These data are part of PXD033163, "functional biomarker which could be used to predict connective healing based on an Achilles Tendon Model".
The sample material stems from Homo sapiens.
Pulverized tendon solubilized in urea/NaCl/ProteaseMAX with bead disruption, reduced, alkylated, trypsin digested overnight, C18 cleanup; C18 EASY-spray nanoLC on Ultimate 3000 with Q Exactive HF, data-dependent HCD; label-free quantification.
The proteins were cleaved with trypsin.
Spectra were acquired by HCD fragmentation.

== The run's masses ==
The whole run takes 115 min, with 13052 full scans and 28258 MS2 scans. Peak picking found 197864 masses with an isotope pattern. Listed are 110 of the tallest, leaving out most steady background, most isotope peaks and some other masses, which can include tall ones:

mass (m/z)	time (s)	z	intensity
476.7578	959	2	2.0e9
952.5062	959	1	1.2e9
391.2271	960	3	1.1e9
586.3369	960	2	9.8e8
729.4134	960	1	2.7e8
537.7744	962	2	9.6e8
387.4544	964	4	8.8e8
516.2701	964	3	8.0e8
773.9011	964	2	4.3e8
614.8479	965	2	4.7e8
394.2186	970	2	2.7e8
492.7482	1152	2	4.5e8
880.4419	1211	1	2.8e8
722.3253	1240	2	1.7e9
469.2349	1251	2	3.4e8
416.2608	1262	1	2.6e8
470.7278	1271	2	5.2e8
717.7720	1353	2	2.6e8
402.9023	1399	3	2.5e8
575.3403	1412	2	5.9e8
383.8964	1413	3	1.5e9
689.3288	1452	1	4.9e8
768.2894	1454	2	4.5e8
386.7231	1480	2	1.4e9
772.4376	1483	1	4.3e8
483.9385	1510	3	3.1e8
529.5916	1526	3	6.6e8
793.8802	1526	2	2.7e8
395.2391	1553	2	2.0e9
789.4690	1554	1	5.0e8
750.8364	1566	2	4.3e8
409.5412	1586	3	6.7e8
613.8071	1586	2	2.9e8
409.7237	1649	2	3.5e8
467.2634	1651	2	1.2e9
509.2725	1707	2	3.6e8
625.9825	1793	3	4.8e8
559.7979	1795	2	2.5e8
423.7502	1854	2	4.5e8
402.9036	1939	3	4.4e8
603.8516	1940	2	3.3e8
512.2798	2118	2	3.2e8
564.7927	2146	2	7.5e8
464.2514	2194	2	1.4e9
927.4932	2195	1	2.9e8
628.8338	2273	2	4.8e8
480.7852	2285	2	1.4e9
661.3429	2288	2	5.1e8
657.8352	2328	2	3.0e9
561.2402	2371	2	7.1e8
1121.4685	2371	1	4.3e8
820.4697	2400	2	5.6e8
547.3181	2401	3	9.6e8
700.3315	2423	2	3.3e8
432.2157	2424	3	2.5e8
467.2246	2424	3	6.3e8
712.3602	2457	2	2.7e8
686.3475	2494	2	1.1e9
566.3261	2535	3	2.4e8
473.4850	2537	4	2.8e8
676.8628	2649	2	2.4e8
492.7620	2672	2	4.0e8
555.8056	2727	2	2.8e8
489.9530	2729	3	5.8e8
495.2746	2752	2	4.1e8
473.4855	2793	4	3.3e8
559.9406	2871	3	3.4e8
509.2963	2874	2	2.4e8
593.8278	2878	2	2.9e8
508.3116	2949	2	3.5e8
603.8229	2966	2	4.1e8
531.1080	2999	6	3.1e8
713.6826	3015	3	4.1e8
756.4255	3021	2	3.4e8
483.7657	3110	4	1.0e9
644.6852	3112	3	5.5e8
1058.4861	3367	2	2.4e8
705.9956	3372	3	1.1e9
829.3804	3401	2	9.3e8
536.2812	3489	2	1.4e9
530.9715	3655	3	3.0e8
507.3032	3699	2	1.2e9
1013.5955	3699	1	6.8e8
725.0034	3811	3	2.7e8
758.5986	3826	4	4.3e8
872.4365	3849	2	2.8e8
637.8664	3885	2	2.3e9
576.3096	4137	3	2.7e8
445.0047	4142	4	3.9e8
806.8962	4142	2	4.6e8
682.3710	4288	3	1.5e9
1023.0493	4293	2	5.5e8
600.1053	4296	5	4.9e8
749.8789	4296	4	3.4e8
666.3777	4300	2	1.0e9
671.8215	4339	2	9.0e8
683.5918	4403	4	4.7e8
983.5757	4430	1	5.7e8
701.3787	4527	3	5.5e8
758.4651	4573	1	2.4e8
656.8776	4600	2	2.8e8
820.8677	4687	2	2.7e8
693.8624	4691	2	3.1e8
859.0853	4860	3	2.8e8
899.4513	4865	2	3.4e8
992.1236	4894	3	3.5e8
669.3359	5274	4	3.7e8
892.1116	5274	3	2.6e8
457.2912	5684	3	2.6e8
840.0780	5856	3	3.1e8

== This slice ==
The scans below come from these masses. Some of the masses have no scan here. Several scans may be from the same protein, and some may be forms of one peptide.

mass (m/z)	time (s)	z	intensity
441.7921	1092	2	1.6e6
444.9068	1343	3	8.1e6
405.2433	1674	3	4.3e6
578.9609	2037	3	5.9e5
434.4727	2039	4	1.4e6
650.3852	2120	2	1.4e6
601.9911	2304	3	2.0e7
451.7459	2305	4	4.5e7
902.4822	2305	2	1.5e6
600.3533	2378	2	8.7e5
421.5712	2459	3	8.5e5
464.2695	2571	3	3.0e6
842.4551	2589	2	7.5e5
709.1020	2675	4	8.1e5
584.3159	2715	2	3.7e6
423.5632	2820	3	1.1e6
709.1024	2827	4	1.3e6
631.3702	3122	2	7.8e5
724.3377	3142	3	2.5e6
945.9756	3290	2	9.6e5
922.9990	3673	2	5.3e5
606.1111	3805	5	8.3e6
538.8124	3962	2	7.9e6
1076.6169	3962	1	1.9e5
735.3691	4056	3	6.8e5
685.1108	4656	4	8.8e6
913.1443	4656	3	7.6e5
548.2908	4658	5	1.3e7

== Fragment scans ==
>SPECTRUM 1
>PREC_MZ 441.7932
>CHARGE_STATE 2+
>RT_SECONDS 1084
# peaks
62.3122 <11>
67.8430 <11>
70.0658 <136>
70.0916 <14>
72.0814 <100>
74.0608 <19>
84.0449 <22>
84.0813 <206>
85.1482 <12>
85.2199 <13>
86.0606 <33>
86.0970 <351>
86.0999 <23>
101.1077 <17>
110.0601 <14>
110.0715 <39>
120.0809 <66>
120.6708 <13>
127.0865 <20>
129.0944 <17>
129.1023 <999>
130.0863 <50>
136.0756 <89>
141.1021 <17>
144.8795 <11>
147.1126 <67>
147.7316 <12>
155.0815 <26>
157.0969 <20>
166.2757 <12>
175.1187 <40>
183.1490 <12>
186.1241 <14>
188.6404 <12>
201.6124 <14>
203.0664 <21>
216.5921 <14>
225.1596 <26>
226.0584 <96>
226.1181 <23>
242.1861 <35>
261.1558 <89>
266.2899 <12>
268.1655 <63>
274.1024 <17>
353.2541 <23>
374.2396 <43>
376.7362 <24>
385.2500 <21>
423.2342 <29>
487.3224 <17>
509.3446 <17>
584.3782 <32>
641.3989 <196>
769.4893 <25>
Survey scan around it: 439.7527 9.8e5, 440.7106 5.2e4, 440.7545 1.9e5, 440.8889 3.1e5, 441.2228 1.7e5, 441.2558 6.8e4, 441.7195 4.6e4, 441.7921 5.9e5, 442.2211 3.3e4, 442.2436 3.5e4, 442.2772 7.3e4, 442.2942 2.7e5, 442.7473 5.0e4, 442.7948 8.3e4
Peak assignments: 129.1023 is y1-H2O; 86.0970 is imm. L/I; 84.0813 is imm. K-NH3; 641.3989 is y6; 70.0658 is imm. P; 261.1558 is y2; 147.1126 is y1; 268.1655 is int GPL; 130.0863 is y1-NH3; 374.2396 is y3; 242.1861 is b2; 584.3782 is y5; 225.1596 is b2-NH3; 769.4893 is y7; 376.7362 is y7-NH3 2+; 385.2500 is y7 2+; 101.1077 is imm. K; 487.3224 is y4; 509.3446 is b5
Peptide call: LKGPLLNK
Confidence in the match: 0.99

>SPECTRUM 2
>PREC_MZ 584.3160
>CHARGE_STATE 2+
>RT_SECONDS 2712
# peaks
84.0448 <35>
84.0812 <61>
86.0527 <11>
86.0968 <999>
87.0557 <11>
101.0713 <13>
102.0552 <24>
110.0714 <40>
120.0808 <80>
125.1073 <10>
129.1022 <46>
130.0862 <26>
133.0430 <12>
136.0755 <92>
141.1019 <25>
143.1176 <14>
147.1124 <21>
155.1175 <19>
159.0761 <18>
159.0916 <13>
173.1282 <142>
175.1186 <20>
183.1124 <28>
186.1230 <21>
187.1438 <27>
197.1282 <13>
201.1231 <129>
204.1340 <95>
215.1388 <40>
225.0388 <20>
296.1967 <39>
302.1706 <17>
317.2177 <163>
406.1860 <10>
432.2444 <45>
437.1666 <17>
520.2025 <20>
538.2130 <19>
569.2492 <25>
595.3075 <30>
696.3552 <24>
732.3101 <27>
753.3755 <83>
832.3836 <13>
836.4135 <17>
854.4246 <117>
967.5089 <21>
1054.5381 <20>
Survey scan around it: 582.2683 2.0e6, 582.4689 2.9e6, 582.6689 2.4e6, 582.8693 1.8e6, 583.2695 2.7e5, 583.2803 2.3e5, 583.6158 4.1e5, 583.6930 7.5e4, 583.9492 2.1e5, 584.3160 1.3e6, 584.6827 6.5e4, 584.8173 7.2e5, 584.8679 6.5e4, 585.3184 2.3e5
Peak assignments: 86.0968 is imm. L/I; 317.2177 is y2; 173.1282 is a2; 201.1231 is b2; 854.4246 is y7; 204.1340 is y1; 136.0755 is imm. Y; 753.3755 is y6; 432.2444 is y3; 215.1388 is int IT; 296.1967 is b3-H2O; 595.3075 is y4; 183.1124 is b2-H2O; 187.1438 is int IT-CO; 696.3552 is y5; 186.1230 is y1-H2O; 967.5089 is y8; 1054.5381 is y9; 159.0761 is int TG; 302.1706 is int SIT; 437.1666 is int GTYD; 836.4135 is y7-H2O; 197.1282 is int IT-H2O
Peptide call: LSITGTYDLK[Carbamidomethyl]
Confidence in the match: 0.40
Other candidates: LSITGTYD[Carbamidomethyl]LK, probability 0.05; something unlisted, probability 0.55
The fragments leave the site open.

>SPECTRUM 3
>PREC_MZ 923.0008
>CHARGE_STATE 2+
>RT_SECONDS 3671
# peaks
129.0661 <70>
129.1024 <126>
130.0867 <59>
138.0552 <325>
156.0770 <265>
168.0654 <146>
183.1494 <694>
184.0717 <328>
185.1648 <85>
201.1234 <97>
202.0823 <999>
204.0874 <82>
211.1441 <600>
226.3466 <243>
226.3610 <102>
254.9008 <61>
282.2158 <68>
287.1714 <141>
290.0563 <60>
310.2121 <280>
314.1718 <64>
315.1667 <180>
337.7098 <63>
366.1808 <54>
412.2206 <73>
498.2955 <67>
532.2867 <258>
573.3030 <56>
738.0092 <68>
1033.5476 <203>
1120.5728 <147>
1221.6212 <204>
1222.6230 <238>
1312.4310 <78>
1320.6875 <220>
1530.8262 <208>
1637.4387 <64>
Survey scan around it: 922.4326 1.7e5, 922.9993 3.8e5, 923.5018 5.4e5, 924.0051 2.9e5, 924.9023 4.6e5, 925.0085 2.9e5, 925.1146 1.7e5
Peak assignments: 202.0823 is b2; 183.1494 is int IP-CO; 211.1441 is int IP; 184.0717 is b2-H2O; 310.2121 is int PIV; 532.2867 is y4; 1222.6230 is y10 M+1; 1320.6875 is y11; 1530.8262 is y13; 1221.6212 is y10; 1033.5476 is y8; 315.1667 is b3; 1120.5728 is y9; 287.1714 is a3; 129.1024 is y1-H2O; 201.1234 is int VT; 412.2206 is b4; 130.0867 is y1-NH3
Peptide call: [Carbamidomethyl]-SGIPIVTSPYQIHFTK
Confidence in the match: 0.65
Other candidates: something unlisted, probability 0.35

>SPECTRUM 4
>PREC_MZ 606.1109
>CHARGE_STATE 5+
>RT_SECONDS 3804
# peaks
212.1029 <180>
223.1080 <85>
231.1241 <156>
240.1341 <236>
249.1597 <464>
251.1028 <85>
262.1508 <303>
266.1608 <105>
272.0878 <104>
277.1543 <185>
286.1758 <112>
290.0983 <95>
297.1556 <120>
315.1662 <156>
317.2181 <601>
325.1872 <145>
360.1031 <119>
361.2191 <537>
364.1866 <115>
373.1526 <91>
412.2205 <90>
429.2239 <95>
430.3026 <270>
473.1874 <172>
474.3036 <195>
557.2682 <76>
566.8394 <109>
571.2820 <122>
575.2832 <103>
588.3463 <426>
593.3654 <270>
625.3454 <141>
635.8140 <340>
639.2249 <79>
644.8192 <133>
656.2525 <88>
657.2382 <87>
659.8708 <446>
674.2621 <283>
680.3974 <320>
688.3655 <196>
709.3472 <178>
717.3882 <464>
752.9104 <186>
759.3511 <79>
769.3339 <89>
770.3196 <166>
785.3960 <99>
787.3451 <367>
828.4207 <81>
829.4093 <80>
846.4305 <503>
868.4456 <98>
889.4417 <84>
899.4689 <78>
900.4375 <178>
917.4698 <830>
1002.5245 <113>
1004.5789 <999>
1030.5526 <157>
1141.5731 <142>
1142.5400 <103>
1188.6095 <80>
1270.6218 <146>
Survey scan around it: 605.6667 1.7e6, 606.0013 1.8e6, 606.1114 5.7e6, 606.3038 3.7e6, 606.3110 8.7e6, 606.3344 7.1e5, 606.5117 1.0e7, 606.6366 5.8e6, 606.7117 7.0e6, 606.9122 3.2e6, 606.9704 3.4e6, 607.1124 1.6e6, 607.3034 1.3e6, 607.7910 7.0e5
Peak assignments: 1004.5789 is y9; 317.2181 is y3; 659.8708 is y12 2+; 680.3974 is y6; 430.3026 is y4; 593.3654 is y5; 688.3655 is int PNLSYI; 752.9104 is y13 2+; 315.1662 is int GEK; 325.1872 is int PNL; 297.1556 is int GEK-H2O; 364.1866 is int LSY; 566.8394 is y10 2+; 266.1608 is b2; 272.0878 is int SSD-H2O; 575.2832 is int PNLSY; 290.0983 is int SSD; 429.2239 is b3; 373.1526 is int WGE; 412.2205 is int GEKP
Peptide call: KHYLM[Carbamidomethyl]WGLSSDFWGEKPNLSYIIGK
Confidence in the match: 0.20
Other candidates: KHYLMWGLSSD[Carbamidomethyl]FWGEKPNLSYIIGK, probability 0.15; something unlisted, probability 0.65
The fragments leave the site open.

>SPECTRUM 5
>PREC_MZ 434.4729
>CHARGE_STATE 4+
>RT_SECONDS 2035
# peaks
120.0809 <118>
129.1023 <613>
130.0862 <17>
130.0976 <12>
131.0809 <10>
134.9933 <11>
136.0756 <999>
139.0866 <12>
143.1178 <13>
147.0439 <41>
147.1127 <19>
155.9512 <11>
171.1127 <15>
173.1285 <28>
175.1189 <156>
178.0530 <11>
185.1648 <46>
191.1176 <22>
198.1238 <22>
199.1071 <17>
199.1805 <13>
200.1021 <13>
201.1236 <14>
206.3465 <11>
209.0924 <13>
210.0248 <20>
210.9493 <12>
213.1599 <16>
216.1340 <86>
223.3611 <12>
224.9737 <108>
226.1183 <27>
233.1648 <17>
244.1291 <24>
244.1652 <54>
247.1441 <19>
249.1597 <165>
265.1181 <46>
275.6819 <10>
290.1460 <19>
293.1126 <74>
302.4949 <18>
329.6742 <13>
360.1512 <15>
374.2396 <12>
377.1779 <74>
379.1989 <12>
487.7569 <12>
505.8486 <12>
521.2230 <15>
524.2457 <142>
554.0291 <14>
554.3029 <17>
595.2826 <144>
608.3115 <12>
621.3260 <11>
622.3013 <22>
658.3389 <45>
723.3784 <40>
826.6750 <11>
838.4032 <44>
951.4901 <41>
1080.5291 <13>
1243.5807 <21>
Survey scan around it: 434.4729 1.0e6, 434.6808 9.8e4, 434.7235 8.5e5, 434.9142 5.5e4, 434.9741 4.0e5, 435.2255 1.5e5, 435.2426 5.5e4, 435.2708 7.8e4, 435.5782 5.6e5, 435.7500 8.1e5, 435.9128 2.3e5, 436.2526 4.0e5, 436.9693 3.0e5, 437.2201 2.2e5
Peak assignments: 136.0756 is imm. Y; 249.1597 is a2; 175.1189 is y1; 595.2826 is y5; 524.2457 is y4; 120.0809 is imm. F; 216.1340 is int SK; 377.1779 is y3; 293.1126 is int YE; 265.1181 is int YE-CO; 838.4032 is y7; 951.4901 is y8; 723.3784 is y6; 173.1285 is int IS-CO; 244.1291 is int DK; 622.3013 is y10 2+; 198.1238 is int SK-H2O; 290.1460 is y2; 521.2230 is int YELD; 360.1512 is y3-NH3; 201.1236 is int IS; 1080.5291 is y9; 379.1989 is int SKY
Peptide call: YISKYELDKAFSDR
Confidence in the match: 0.99

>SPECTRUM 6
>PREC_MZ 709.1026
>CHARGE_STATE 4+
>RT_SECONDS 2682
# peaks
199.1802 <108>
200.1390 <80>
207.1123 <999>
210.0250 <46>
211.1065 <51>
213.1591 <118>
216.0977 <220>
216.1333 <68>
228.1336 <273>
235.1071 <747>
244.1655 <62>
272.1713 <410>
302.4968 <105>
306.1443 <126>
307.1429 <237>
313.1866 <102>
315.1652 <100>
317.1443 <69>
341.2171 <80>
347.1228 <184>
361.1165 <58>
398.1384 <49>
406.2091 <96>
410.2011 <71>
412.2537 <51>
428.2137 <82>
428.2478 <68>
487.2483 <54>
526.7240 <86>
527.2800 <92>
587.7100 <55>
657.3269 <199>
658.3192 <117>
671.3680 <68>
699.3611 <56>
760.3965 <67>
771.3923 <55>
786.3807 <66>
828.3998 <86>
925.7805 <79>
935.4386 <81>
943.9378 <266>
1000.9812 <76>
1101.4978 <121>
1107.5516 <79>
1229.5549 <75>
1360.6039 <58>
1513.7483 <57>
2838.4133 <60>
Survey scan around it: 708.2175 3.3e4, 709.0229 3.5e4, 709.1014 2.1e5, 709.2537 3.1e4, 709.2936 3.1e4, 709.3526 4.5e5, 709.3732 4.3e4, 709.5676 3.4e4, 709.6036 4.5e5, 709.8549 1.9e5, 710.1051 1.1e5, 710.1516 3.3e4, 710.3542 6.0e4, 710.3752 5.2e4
Peak assignments: 207.1123 is a2; 235.1071 is b2; 228.1336 is int QV; 943.9378 is y16 2+; 307.1429 is y2; 216.0977 is int SQ; 306.1443 is b3; 1101.4978 is y9; 213.1591 is int VL; 658.3192 is int PSKDVM; 313.1866 is int PSK; 315.1652 is int SQV; 406.2091 is y3; 527.2800 is int PSKDV; 828.3998 is y6; 428.2137 is int PSKD; 341.2171 is int QVL; 200.1390 is int QV-CO; 1229.5549 is y10; 317.1443 is int TSQ; 428.2478 is int SQVL; 216.1333 is int SK; 1360.6039 is y11; 699.3611 is y5
Peptide call: YAATSQVLLPSKDVMQGTDEH[Carbamidomethyl]VVC[Carbamidomethyl]K
Confidence in the match: 0.40
Other candidates: something unlisted, probability 0.60

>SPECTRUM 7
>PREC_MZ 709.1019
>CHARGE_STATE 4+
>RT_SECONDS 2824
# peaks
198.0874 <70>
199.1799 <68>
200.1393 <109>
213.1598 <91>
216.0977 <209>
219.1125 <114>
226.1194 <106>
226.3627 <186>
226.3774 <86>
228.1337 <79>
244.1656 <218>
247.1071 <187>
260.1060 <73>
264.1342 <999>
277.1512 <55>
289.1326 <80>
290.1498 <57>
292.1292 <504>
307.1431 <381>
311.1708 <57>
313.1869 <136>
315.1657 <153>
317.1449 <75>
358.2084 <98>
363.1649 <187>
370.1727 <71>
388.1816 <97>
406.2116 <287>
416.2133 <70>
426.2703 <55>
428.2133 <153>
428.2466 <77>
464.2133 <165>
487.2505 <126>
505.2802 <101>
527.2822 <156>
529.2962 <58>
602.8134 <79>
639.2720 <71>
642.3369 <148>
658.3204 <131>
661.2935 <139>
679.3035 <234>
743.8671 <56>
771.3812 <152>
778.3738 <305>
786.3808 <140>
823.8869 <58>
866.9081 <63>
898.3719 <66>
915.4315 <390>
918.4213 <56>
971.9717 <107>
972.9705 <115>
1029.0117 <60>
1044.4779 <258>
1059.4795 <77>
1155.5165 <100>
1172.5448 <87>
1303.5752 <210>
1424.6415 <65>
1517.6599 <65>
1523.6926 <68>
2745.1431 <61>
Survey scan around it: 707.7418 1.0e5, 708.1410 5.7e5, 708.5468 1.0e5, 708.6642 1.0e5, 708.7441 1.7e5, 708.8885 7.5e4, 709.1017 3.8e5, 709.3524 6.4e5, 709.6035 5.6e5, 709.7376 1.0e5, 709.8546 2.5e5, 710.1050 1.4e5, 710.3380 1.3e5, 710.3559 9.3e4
Peak assignments: 264.1342 is a2; 292.1292 is b2; 915.4315 is y16 2+; 307.1431 is y2; 778.3738 is b7; 406.2116 is y3; 1044.4779 is y9; 679.3035 is b6; 1303.5752 is y11; 216.0977 is int SQ; 363.1649 is b3; 464.2133 is b4; 527.2822 is int PSKDV; 428.2133 is int PSKD; 315.1657 is int SQV; 771.3812 is y6; 642.3369 is y5; 661.2935 is b6-H2O; 313.1869 is int PSK; 658.3204 is int PSKDVM; 200.1393 is int QV-CO; 971.9717 is y17 2+; 505.2802 is y4; 1155.5165 is y10-NH3; 388.1816 is int ATSQ; 213.1598 is int VL; 1172.5448 is y10; 289.1326 is y2-H2O; 228.1337 is int QV; 428.2466 is int SQVL; 317.1449 is int TSQ; 260.1060 is int MQ; 198.0874 is int SQ-H2O; 416.2133 is int TSQV; 1517.6599 is y13; 866.9081 is y15 2+; 426.2703 is int LPSK
Peptide call: [Carbamidomethyl]-YAATSQVLLPSKDVMQGTDEHVVC[Carbamidomethyl]K
Confidence in the match: 0.75
Other candidates: something unlisted, probability 0.25

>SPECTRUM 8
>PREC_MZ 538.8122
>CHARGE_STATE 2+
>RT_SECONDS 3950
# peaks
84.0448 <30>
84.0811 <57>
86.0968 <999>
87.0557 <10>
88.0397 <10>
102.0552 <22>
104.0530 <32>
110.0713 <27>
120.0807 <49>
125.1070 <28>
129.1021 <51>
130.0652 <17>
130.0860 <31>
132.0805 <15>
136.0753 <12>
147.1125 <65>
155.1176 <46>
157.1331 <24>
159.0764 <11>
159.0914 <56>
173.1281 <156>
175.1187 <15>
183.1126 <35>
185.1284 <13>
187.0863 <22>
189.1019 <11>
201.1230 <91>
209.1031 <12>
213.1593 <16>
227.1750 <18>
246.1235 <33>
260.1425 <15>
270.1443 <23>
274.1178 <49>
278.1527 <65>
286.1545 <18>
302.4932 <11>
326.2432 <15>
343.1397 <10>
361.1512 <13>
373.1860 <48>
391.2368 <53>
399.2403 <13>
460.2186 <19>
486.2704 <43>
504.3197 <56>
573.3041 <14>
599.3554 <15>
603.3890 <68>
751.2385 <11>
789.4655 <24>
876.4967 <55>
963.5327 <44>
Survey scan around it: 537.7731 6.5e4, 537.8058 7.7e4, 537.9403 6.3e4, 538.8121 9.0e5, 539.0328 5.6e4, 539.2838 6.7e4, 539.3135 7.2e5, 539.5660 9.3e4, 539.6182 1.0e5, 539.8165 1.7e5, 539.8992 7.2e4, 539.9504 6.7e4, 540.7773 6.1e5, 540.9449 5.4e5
Peak assignments: 86.0968 is imm. L/I; 173.1281 is a2; 201.1230 is b2; 603.3890 is y5; 278.1527 is y2; 147.1125 is y1; 84.0811 is imm. K-NH3; 159.0914 is imm. W; 504.3197 is y4; 876.4967 is y7; 391.2368 is y3; 129.1021 is y1-H2O; 274.1178 is int SW; 373.1860 is int SWV; 963.5327 is y8; 486.2704 is int SWVL; 183.1126 is b2-H2O; 246.1235 is int SW-CO; 104.0530 is imm. M; 130.0860 is y1-NH3; 789.4655 is y6; 270.1443 is b3-H2O; 460.2186 is int SSWV; 286.1545 is int WV; 227.1750 is int LL; 213.1593 is int VL; 326.2432 is int VLL; 260.1425 is y2-H2O; 573.3041 is b5; 361.1512 is int SSW; 399.2403 is int WVL; 343.1397 is int SSW-H2O
Peptide call: LSSWVLLMK
Confidence in the match: 0.99

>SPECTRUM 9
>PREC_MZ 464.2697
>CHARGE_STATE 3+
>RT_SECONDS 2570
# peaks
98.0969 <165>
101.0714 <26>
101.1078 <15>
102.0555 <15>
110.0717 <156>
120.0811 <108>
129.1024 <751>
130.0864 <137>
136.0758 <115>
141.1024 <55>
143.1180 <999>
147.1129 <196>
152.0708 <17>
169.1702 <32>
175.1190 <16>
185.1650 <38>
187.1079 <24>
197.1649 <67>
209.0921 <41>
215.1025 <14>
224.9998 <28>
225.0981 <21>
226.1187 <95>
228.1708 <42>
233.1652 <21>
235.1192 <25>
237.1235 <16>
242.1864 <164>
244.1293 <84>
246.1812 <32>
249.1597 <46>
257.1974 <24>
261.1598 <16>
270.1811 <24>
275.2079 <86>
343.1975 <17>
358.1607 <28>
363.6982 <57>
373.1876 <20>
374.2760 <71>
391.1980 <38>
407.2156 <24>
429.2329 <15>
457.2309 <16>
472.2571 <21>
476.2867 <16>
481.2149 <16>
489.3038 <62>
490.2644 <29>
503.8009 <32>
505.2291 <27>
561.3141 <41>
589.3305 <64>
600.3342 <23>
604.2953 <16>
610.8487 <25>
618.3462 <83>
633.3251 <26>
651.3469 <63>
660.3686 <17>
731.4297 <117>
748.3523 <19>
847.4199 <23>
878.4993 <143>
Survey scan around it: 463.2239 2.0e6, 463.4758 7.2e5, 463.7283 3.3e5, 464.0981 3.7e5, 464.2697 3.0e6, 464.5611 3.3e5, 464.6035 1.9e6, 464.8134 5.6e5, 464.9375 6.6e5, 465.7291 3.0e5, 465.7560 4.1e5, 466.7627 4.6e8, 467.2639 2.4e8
Peak assignments: 143.1180 is a1; 129.1024 is y1-H2O; 147.1129 is y1; 242.1864 is a2; 878.4993 is y7; 130.0864 is y1-NH3; 731.4297 is y6; 120.0811 is imm. F; 275.2079 is y2; 244.1293 is int DK; 618.3462 is y5; 374.2760 is y3; 489.3038 is y4; 228.1708 is int VK; 561.3141 is y9 2+; 391.1980 is int DKF; 503.8009 is y8 2+; 490.2644 is int VDKF; 358.1607 is int LED; 505.2291 is int FLED; 610.8487 is y10 2+; 187.1079 is int VD-CO; 270.1811 is b2; 257.1974 is y2-H2O; 600.3342 is y5-H2O; 233.1652 is int FL-CO; 343.1975 is int VDK; 660.3686 is b5; 457.2309 is int LEDV; 261.1598 is int FL; 101.1078 is imm. K; 102.0555 is imm. E; 215.1025 is int VD
Peptide call: [Carbamidomethyl]-LVDKFLEDVKK
Confidence in the match: 0.90

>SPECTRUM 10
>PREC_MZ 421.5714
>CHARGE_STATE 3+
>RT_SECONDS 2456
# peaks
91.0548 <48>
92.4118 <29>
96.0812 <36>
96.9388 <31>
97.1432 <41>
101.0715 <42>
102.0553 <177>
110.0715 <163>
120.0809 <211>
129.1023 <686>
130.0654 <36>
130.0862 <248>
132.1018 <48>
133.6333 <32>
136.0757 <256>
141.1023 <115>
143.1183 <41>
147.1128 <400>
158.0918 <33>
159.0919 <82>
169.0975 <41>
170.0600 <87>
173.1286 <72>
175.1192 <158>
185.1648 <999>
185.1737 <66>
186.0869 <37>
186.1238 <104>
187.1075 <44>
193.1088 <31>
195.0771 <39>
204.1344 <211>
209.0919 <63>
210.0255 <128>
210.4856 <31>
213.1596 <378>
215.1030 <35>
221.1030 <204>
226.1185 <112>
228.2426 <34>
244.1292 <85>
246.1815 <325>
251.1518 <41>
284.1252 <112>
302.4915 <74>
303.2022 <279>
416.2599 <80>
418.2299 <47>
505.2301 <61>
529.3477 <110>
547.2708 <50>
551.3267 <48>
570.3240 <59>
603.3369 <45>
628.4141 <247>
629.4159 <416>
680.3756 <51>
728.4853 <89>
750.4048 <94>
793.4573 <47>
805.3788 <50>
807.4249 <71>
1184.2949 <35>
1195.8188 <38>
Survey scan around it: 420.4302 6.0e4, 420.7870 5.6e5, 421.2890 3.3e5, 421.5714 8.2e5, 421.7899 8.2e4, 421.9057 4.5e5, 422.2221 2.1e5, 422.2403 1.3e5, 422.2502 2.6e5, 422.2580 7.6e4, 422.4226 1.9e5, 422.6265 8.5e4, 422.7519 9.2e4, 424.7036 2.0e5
Peak assignments: 185.1648 is a2; 129.1023 is y1-H2O; 147.1128 is y1; 213.1596 is b2; 246.1815 is y2; 130.0862 is y1-NH3; 120.0809 is imm. F; 102.0553 is imm. E; 807.4249 is y6; 547.2708 is y4; 418.2299 is y3
Peptide call: LVDKFLED[Carbamidomethyl]VK
Confidence in the match: 0.65
Other candidates: something unlisted, probability 0.35

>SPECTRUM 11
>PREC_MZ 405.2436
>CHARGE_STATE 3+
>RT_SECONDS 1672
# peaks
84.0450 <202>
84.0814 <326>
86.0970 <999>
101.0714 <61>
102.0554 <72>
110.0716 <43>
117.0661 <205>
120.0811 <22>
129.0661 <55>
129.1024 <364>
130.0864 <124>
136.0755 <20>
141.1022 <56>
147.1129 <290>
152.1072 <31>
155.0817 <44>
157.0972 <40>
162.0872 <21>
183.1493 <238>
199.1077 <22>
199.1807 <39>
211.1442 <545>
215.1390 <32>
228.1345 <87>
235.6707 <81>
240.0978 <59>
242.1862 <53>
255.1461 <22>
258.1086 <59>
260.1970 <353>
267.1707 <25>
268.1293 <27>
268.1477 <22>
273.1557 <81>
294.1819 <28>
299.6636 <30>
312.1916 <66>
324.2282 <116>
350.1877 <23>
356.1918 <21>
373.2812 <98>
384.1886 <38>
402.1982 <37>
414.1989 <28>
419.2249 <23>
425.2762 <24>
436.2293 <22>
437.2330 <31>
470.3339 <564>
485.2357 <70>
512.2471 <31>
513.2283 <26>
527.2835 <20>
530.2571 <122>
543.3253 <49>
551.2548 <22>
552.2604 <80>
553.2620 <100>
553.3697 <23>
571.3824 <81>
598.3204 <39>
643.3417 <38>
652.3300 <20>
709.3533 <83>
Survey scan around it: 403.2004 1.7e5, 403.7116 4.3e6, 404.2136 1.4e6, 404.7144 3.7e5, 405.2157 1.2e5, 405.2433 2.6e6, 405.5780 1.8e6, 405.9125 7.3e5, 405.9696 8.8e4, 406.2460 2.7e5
Peak assignments: 86.0970 is imm. L/I; 470.3339 is y4; 211.1442 is int PL; 129.1024 is y1-H2O; 260.1970 is y2; 84.0814 is imm. K-NH3; 147.1129 is y1; 183.1493 is int PL-CO; 117.0661 is a1; 84.0450 is imm. E-H2O; 130.0864 is y1-NH3; 530.2571 is b4; 324.2282 is int PLI; 373.2812 is y3; 235.6707 is y4 2+; 571.3824 is y5; 273.1557 is b2; 102.0554 is imm. E; 312.1916 is int LTP; 101.0714 is imm. Q; 240.0978 is int EQ-H2O; 258.1086 is int EQ; 242.1862 is y2-H2O; 643.3417 is b5; 384.1886 is b3-H2O; 402.1982 is b3; 215.1390 is int LT; 512.2471 is b4-H2O; 294.1819 is int LTP-H2O; 513.2283 is b4-NH3; 425.2762 is int LTPL; 553.3697 is y5-H2O; 199.1077 is int TP; 255.1461 is b2-H2O
Peptide call: [Carbamidomethyl]-SKEQLTPLIK
Confidence in the match: 0.70
Other candidates: something unlisted, probability 0.30

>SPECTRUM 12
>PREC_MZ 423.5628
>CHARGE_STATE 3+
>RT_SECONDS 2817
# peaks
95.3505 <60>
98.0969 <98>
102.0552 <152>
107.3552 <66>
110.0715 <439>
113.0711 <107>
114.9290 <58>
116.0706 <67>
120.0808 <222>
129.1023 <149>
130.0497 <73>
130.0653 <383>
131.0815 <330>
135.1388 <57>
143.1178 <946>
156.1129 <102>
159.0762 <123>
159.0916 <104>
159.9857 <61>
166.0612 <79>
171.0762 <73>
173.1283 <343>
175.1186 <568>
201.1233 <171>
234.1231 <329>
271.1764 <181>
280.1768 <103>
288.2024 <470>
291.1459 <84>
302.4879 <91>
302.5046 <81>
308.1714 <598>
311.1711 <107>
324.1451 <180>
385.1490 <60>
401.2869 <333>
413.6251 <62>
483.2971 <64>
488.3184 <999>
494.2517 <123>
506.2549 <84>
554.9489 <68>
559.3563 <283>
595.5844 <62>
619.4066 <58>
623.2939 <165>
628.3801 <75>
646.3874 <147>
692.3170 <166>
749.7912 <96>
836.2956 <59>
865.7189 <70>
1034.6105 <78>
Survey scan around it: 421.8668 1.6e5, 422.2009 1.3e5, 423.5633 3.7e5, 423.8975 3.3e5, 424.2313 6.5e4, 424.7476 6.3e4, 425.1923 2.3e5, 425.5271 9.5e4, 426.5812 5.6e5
Peak assignments: 488.3184 is y4; 143.1178 is a1; 308.1714 is b2; 175.1186 is y1; 288.2024 is y2; 110.0715 is imm. H; 173.1283 is int SL-CO; 401.2869 is y3; 131.0815 is int SA-CO; 559.3563 is y5; 271.1764 is y2-NH3; 324.1451 is int HW; 201.1233 is int SL; 692.3170 is b5-H2O; 623.2939 is b4; 102.0552 is imm. E; 646.3874 is y6; 159.0762 is int SA; 494.2517 is b3; 159.0916 is imm. W; 628.3801 is y6-H2O
Peptide call: [Carbamidomethyl]-IHWESASLLR
Confidence in the match: 0.60
Other candidates: IH[Carbamidomethyl]WESASLLR, probability 0.15; something unlisted, probability 0.25
The fragments leave the site open.

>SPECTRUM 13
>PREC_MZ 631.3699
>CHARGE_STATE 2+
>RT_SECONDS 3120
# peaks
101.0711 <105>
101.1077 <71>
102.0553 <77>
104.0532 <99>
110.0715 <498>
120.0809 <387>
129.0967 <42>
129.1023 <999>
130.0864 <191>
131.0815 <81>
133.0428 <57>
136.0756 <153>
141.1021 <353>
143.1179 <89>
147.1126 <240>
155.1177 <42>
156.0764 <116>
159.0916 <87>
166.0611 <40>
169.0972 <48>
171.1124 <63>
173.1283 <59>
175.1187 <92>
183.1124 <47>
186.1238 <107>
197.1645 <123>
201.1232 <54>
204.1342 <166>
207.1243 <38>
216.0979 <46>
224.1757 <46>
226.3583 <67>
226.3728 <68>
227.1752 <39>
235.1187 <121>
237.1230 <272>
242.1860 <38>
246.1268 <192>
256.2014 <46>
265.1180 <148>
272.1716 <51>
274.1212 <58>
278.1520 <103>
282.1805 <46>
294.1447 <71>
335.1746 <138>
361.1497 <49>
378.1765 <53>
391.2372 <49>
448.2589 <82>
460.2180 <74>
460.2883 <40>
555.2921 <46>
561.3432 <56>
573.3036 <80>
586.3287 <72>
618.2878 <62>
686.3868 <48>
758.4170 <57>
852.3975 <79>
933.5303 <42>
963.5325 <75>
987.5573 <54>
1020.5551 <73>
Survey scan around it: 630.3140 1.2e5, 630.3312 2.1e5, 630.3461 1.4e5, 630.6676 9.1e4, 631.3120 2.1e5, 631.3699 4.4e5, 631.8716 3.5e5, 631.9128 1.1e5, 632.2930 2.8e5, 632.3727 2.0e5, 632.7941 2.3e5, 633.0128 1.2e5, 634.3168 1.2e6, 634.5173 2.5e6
Peak assignments: 129.1023 is y1-H2O; 147.1126 is y1; 130.0864 is y1-NH3; 335.1746 is y2; 104.0532 is imm. M; 159.0916 is imm. W; 448.2589 is y3; 1020.5551 is y8; 101.1077 is a1; 561.3432 is y4; 224.1757 is b2-H2O; 933.5303 is y7; 242.1860 is b2
Peptide call: KLSSWVLLM[Carbamidomethyl]K
Confidence in the match: 0.50
Other candidates: [Carbamidomethyl]-KLSSWVLLMK, probability 0.15; K[Carbamidomethyl]LSSWVLLMK, probability 0.05; something unlisted, probability 0.30
The fragments leave the site open.

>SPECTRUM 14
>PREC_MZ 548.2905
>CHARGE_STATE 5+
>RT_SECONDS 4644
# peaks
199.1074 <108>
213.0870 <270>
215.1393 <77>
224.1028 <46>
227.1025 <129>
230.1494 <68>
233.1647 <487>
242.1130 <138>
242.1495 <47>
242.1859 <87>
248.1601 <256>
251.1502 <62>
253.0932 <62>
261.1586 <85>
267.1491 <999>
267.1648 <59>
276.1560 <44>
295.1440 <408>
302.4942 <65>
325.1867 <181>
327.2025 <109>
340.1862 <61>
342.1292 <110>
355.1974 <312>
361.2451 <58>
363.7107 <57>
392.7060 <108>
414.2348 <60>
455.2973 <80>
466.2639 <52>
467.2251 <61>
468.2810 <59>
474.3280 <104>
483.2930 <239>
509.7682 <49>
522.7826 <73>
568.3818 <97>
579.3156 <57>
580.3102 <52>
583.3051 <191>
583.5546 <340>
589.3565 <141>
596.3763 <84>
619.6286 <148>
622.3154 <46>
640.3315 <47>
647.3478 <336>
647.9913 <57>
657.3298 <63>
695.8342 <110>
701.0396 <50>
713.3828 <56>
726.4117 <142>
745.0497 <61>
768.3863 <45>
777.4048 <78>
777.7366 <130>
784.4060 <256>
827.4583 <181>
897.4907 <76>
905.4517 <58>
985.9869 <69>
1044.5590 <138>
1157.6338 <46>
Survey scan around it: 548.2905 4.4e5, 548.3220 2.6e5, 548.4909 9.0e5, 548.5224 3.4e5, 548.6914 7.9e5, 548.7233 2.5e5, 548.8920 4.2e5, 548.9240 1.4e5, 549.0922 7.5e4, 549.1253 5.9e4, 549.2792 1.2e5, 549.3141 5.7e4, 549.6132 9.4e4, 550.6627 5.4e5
Peak assignments: 267.1491 is a2; 295.1440 is b2; 355.1974 is y6-NH3 2+; 248.1601 is y2; 827.4583 is y7; 726.4117 is y6; 589.3565 is y5; 777.7366 is y20 3+ M+1; 342.1292 is int PDE; 474.3280 is y4; 777.4048 is y20 3+; 230.1494 is y2-H2O; 467.2251 is int LTHD; 745.0497 is y19 3+; 414.2348 is y7 2+; 361.2451 is y3; 363.7107 is y6 2+; 713.3828 is b12 2+; 640.3315 is int PDEGKL
Peptide call: FFLPDEGKLQHLENELTHDIITK
Confidence in the match: 0.90

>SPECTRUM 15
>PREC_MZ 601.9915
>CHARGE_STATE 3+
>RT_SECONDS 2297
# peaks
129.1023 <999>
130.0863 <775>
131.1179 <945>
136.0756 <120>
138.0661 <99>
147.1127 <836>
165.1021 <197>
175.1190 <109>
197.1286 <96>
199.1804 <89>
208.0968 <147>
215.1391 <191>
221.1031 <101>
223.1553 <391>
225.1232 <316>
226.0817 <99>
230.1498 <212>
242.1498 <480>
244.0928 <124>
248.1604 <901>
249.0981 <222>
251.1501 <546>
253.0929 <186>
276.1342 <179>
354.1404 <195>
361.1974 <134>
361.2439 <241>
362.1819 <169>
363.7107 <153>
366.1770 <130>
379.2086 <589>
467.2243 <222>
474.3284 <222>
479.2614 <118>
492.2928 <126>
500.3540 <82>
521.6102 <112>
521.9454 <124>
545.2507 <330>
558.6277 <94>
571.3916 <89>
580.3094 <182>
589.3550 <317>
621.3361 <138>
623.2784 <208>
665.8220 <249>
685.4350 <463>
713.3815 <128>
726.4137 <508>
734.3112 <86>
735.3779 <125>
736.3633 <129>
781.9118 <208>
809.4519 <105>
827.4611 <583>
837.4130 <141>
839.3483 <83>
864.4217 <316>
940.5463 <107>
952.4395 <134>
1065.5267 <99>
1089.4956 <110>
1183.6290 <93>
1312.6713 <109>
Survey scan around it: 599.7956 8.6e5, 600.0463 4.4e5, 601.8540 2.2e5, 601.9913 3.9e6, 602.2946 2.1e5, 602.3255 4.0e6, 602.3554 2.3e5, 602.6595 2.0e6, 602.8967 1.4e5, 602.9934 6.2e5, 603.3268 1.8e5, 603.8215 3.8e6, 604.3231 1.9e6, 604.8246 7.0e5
Relative to scan 14, this peptide measures about 933.46 Da lighter. Shared peaks include that scan's y2, y3, y4, y5, y6, y6 2+ and y7.
Peak assignments: 129.1023 is y1-H2O; 248.1604 is y2; 147.1127 is y1; 130.0863 is y1-NH3; 379.2086 is b3; 827.4611 is y7; 251.1501 is int HL; 726.4137 is y6; 242.1498 is b2; 223.1553 is int HL-CO; 589.3550 is y5; 864.4217 is b7; 225.1232 is b2-NH3; 665.8220 is b11 2+; 361.2439 is y3; 467.2243 is int LTHD; 474.3284 is y4; 230.1498 is y2-H2O; 781.9118 is y13 2+; 354.1404 is int THD; 215.1391 is int LT; 253.0929 is int HD; 362.1819 is b3-NH3; 363.7107 is y6 2+; 621.3361 is b5; 361.1974 is b3-H2O; 366.1770 is int HDI; 713.3815 is y12 2+; 492.2928 is b4; 735.3779 is b6; 244.0928 is int EN; 521.9454 is y13 3+ M+1; 479.2614 is int HDII; 521.6102 is y13 3+; 1312.6713 is y11; 940.5463 is y8; 809.4519 is y7-H2O; 226.0817 is int EN-H2O; 197.1286 is int LT-H2O; 1183.6290 is y10
Peptide call: LQHLENELTHDIITK
Confidence in the match: 0.99

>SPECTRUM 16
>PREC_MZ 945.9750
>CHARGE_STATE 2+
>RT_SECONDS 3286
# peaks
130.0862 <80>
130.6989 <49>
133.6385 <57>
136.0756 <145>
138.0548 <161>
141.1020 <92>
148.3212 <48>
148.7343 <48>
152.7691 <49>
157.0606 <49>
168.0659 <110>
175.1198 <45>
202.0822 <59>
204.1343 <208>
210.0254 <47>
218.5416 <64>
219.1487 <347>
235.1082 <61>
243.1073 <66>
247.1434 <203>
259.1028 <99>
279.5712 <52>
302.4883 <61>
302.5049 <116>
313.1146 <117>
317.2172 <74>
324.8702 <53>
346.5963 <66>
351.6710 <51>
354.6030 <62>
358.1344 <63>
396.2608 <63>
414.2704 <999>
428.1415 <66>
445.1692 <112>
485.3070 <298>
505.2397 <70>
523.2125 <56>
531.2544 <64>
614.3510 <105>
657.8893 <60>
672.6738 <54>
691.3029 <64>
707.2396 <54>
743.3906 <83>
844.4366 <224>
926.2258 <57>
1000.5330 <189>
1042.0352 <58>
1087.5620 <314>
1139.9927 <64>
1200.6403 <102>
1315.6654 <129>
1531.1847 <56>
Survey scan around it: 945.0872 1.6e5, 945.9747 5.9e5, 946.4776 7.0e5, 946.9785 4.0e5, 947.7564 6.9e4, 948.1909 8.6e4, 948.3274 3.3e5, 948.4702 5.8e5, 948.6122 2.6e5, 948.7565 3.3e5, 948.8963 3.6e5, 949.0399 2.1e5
Peak assignments: -
Peptide call: no confident match

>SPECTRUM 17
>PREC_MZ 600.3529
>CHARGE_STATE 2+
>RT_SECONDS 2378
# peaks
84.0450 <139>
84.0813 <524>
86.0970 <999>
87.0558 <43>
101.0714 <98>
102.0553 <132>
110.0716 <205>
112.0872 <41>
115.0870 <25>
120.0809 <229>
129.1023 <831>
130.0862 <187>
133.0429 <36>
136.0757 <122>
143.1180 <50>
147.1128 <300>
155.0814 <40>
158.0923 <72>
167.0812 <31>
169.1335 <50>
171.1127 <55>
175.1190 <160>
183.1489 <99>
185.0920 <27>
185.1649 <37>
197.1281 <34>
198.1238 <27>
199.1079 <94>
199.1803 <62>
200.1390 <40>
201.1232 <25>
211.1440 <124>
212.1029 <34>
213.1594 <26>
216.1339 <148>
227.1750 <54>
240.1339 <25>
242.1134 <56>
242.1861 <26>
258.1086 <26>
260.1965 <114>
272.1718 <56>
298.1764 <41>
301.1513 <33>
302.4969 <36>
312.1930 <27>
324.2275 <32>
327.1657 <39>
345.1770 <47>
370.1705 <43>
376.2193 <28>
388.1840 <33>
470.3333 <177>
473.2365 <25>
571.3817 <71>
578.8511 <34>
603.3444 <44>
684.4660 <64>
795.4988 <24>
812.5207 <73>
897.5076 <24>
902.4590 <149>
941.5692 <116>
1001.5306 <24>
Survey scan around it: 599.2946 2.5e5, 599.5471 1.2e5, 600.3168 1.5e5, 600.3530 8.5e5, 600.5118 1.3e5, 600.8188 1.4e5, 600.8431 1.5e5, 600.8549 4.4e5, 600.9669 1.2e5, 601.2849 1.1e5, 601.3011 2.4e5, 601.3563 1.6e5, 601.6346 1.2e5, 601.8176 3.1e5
Peak assignments: 86.0970 is imm. L/I; 129.1023 is y1-H2O; 84.0813 is imm. K-NH3; 147.1128 is y1; 130.0862 is y1-NH3; 470.3333 is y4; 84.0450 is imm. E-H2O; 102.0553 is imm. E; 941.5692 is y8; 260.1965 is y2; 101.0714 is imm. Q; 812.5207 is y7; 571.3817 is y5; 684.4660 is y6; 242.1134 is b2-NH3; 370.1705 is b3-H2O; 388.1840 is b3; 324.2275 is int PLI; 312.1930 is int LTP; 242.1861 is y2-H2O; 795.4988 is y7-NH3
Peptide call: [Carbamyl]-SKEQLTPLIK
Confidence in the match: 0.85
Other candidates: something unlisted, probability 0.15

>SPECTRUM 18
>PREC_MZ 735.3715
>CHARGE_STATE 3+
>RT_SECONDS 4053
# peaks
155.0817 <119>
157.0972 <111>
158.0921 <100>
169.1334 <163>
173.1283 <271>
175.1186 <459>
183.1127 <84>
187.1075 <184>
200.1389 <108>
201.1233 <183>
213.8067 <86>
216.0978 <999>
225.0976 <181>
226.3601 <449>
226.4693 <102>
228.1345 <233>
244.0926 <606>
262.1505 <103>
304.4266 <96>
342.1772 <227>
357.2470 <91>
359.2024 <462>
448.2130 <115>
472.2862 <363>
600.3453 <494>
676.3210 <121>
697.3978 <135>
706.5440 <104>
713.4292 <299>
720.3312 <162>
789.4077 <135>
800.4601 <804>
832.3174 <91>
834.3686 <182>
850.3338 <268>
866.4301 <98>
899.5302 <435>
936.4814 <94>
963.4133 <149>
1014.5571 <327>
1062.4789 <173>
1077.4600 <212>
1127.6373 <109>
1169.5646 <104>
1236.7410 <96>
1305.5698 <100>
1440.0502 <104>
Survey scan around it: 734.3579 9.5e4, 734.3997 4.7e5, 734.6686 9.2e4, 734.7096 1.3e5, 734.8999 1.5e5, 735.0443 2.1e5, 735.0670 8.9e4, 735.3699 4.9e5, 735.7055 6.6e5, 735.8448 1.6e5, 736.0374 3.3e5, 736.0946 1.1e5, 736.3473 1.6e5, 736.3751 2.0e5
Peak assignments: 216.0978 is a2; 800.4601 is y7; 244.0926 is b2; 600.3453 is y5; 359.2024 is y3; 175.1186 is y1; 899.5302 is y8; 472.2862 is y4; 1014.5571 is y9; 713.4292 is y6; 173.1283 is int SL-CO; 850.3338 is b7; 228.1345 is y4-NH3 2+; 342.1772 is y3-NH3; 1077.4600 is b9; 187.1075 is int VS; 201.1233 is int SL; 720.3312 is int PDHQEL; 963.4133 is b8; 1127.6373 is y10; 262.1505 is y2; 1305.5698 is b11; 158.0921 is y1-NH3; 832.3174 is b7-H2O; 183.1127 is int SL-H2O
Peptide call: [Carbamidomethyl]-DAPDHQELNLDVSLQLPSR
Confidence in the match: 0.65
Other candidates: D[Carbamidomethyl]APDHQELNLDVSLQLPSR, probability 0.05; something unlisted, probability 0.30
The fragments leave the site open.

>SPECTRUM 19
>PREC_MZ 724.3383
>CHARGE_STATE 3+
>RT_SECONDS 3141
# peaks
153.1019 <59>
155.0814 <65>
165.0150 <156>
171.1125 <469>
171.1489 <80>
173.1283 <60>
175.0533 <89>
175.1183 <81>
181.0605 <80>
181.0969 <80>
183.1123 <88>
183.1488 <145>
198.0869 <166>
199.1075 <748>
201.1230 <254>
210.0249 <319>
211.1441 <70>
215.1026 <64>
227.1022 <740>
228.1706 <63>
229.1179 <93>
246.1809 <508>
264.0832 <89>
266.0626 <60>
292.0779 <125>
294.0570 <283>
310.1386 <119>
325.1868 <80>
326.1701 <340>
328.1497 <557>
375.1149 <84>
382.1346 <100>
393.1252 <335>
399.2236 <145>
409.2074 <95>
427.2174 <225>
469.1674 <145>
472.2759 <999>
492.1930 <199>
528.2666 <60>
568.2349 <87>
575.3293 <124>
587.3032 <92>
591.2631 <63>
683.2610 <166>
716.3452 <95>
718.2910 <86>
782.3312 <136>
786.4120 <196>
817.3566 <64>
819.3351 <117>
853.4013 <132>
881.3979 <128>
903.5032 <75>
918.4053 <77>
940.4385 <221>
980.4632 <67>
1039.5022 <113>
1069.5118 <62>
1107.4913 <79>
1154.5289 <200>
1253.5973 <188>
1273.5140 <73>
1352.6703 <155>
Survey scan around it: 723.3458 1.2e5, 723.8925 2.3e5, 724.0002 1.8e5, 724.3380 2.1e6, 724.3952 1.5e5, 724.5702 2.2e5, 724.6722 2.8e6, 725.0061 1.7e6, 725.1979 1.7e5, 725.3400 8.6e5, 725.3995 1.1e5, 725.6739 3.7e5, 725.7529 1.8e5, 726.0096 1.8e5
Peak assignments: -
Peptide call: unknown

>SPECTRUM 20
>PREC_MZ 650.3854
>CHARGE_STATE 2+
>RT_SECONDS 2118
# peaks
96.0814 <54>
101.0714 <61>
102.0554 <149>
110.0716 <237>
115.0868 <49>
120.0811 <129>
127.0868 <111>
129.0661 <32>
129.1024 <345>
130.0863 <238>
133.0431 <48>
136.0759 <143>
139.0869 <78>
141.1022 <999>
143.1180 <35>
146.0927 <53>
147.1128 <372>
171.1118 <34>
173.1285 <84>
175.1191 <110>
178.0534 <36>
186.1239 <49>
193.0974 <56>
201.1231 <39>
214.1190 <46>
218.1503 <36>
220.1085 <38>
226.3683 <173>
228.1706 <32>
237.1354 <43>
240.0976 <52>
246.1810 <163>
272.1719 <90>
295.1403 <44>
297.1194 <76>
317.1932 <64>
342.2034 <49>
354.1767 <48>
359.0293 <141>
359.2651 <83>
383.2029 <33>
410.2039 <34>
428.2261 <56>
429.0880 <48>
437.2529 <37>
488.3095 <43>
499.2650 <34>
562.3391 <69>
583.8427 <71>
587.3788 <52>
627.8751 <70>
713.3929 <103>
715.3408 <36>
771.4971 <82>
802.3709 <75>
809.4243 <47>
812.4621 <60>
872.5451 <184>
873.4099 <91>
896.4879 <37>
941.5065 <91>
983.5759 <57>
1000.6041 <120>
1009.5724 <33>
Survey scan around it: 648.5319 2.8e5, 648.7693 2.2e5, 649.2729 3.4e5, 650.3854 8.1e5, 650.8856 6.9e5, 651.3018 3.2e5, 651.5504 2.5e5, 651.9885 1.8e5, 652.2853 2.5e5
Peak assignments: 147.1128 is y1; 129.1024 is y1-H2O; 130.0863 is y1-NH3; 102.0554 is imm. E; 713.3929 is b6; 941.5065 is b8; 359.2651 is y3; 812.4621 is b7; 587.3788 is y5; 488.3095 is y4
Peptide call: KIREGQ[Deamidated]VEVLK
Confidence in the match: 0.60
Other candidates: KIREGQ[Deamidated]VELVK, probability 0.05; something unlisted, probability 0.35
These differ by one swap of neighbours.

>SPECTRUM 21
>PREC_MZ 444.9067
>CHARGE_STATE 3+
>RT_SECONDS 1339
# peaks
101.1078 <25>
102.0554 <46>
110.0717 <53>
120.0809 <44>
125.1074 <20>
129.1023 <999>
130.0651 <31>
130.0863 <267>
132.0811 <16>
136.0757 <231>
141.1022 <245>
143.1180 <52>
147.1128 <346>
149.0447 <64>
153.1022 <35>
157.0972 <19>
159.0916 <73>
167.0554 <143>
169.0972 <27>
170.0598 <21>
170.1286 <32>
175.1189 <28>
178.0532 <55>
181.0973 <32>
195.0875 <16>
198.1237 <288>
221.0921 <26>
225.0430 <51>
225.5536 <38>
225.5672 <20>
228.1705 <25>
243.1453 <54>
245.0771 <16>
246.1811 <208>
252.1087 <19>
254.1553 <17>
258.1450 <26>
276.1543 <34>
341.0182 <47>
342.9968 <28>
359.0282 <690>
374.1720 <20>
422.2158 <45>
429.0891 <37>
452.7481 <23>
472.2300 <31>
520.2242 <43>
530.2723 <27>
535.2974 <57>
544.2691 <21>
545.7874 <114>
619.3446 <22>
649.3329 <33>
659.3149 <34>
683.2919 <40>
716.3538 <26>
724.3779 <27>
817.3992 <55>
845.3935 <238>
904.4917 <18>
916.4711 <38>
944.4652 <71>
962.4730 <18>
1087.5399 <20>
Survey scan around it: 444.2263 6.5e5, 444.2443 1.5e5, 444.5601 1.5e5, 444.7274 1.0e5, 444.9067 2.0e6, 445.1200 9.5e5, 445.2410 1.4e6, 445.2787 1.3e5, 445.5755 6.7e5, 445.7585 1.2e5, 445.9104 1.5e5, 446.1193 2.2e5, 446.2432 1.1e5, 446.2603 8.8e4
Peak assignments: 129.1023 is y1-H2O; 147.1128 is y1; 130.0863 is y1-NH3; 246.1811 is y2; 545.7874 is y8 2+; 159.0916 is imm. W; 243.1453 is b2; 102.0554 is imm. E; 120.0809 is imm. F; 472.2300 is int WER; 530.2723 is int ERPF; 101.1078 is imm. K; 228.1705 is y2-H2O; 452.7481 is y7 2+; 619.3446 is y5; 544.2691 is b8 2+; 374.1720 is int PFE; 1087.5399 is b8; 904.4917 is y7
Peptide call: [Carbamidomethyl]-GKWERPFEVK
Confidence in the match: 0.55
Other candidates: GK[Carbamidomethyl]WERPFEVK, probability 0.15; something unlisted, probability 0.30
The fragments leave the site open.

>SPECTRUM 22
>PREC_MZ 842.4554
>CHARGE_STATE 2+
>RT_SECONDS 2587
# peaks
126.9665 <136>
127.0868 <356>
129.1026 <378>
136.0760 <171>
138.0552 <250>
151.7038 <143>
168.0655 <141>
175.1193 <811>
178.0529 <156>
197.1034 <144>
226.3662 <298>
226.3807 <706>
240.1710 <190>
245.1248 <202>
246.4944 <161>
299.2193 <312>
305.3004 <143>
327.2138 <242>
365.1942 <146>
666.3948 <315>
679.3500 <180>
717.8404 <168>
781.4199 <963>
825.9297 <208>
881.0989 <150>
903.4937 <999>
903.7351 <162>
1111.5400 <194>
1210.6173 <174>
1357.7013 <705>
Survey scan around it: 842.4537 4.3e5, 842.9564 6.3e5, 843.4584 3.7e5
Peak assignments: 903.4937 is y9; 781.4199 is b6; 175.1193 is y1; 1357.7013 is y13; 666.3948 is b5; 299.2193 is a2; 327.2138 is b2; 245.1248 is y2-NH3; 1111.5400 is b10; 679.3500 is y13 2+; 1210.6173 is b11
Peptide call: [Carbamidomethyl]-RIPIEDGSGEVVLSR
Confidence in the match: 0.40
Other candidates: something unlisted, probability 0.60

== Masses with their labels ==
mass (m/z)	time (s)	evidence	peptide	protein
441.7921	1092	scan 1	LKGPLLNK	C3
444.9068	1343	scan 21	[Carbamidomethyl]-GKWERPFEVK (uncertain)	SERPINA1, if the peptide is right
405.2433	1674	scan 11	[Carbamidomethyl]-SKEQLTPLIK (uncertain)	APOA2, if the peptide is right
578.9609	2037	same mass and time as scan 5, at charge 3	YISKYELDKAFSDR	C3
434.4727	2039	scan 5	YISKYELDKAFSDR	C3
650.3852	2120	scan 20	KIREGQ[Deamidated]VEVLK (uncertain)	CAVIN1, if the peptide is right
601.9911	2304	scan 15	LQHLENELTHDIITK	SERPINA1
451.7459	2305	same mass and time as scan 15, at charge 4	LQHLENELTHDIITK	SERPINA1
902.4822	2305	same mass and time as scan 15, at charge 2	LQHLENELTHDIITK	SERPINA1
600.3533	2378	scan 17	[Carbamyl]-SKEQLTPLIK	APOA2
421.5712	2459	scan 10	LVDKFLED[Carbamidomethyl]VK (uncertain)	SERPINA1, if the peptide is right
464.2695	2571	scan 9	[Carbamidomethyl]-LVDKFLEDVKK	SERPINA1
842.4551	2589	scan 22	[Carbamidomethyl]-RIPIEDGSGEVVLSR (only a guess)	C3, if the peptide is right
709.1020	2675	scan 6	YAATSQVLLPSKDVMQGTDEH[Carbamidomethyl]VVC[Carbamidomethyl]K (only a guess)	IGHM, if the peptide is right
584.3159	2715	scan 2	LSITGTYDLK[Carbamidomethyl] (only a guess)	SERPINA1, if the peptide is right
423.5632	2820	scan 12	[Carbamidomethyl]-IHWESASLLR (uncertain)	C3, if the peptide is right
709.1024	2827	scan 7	[Carbamidomethyl]-YAATSQVLLPSKDVMQGTDEHVVC[Carbamidomethyl]K (uncertain)	IGHM, if the peptide is right
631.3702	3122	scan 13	KLSSWVLLM[Carbamidomethyl]K (uncertain)	SERPINA1, if the peptide is right
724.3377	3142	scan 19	no label	-
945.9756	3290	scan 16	no label	-
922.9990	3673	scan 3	[Carbamidomethyl]-SGIPIVTSPYQIHFTK (uncertain)	C3, if the peptide is right
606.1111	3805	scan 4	KHYLM[Carbamidomethyl]WGLSSDFWGEKPNLSYIIGK (only a guess)	C3, if the peptide is right
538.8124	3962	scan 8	LSSWVLLMK	SERPINA1
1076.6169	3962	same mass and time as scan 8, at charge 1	LSSWVLLMK	SERPINA1
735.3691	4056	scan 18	[Carbamidomethyl]-DAPDHQELNLDVSLQLPSR (uncertain)	C3, if the peptide is right
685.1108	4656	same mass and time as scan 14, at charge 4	FFLPDEGKLQHLENELTHDIITK	SERPINA1
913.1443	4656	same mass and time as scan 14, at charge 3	FFLPDEGKLQHLENELTHDIITK	SERPINA1
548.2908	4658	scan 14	FFLPDEGKLQHLENELTHDIITK	SERPINA1

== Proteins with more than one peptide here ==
- Scans 1 and 5: 2 peptides of Complement C3 (C3, P01024). These scans cover residues 1202-1209 and 1428-1441 of its 1663 residues. Scans 3, 4, 12, 18 and 22 may belong here too.
- Scans 8, 9, 14 and 15: 4 peptides of Alpha-1-antitrypsin (SERPINA1, P01009). These scans cover residues 150-160, 259-267 and 276-298 of its 418 residues. Scans 2, 10, 13 and 21 may belong here too.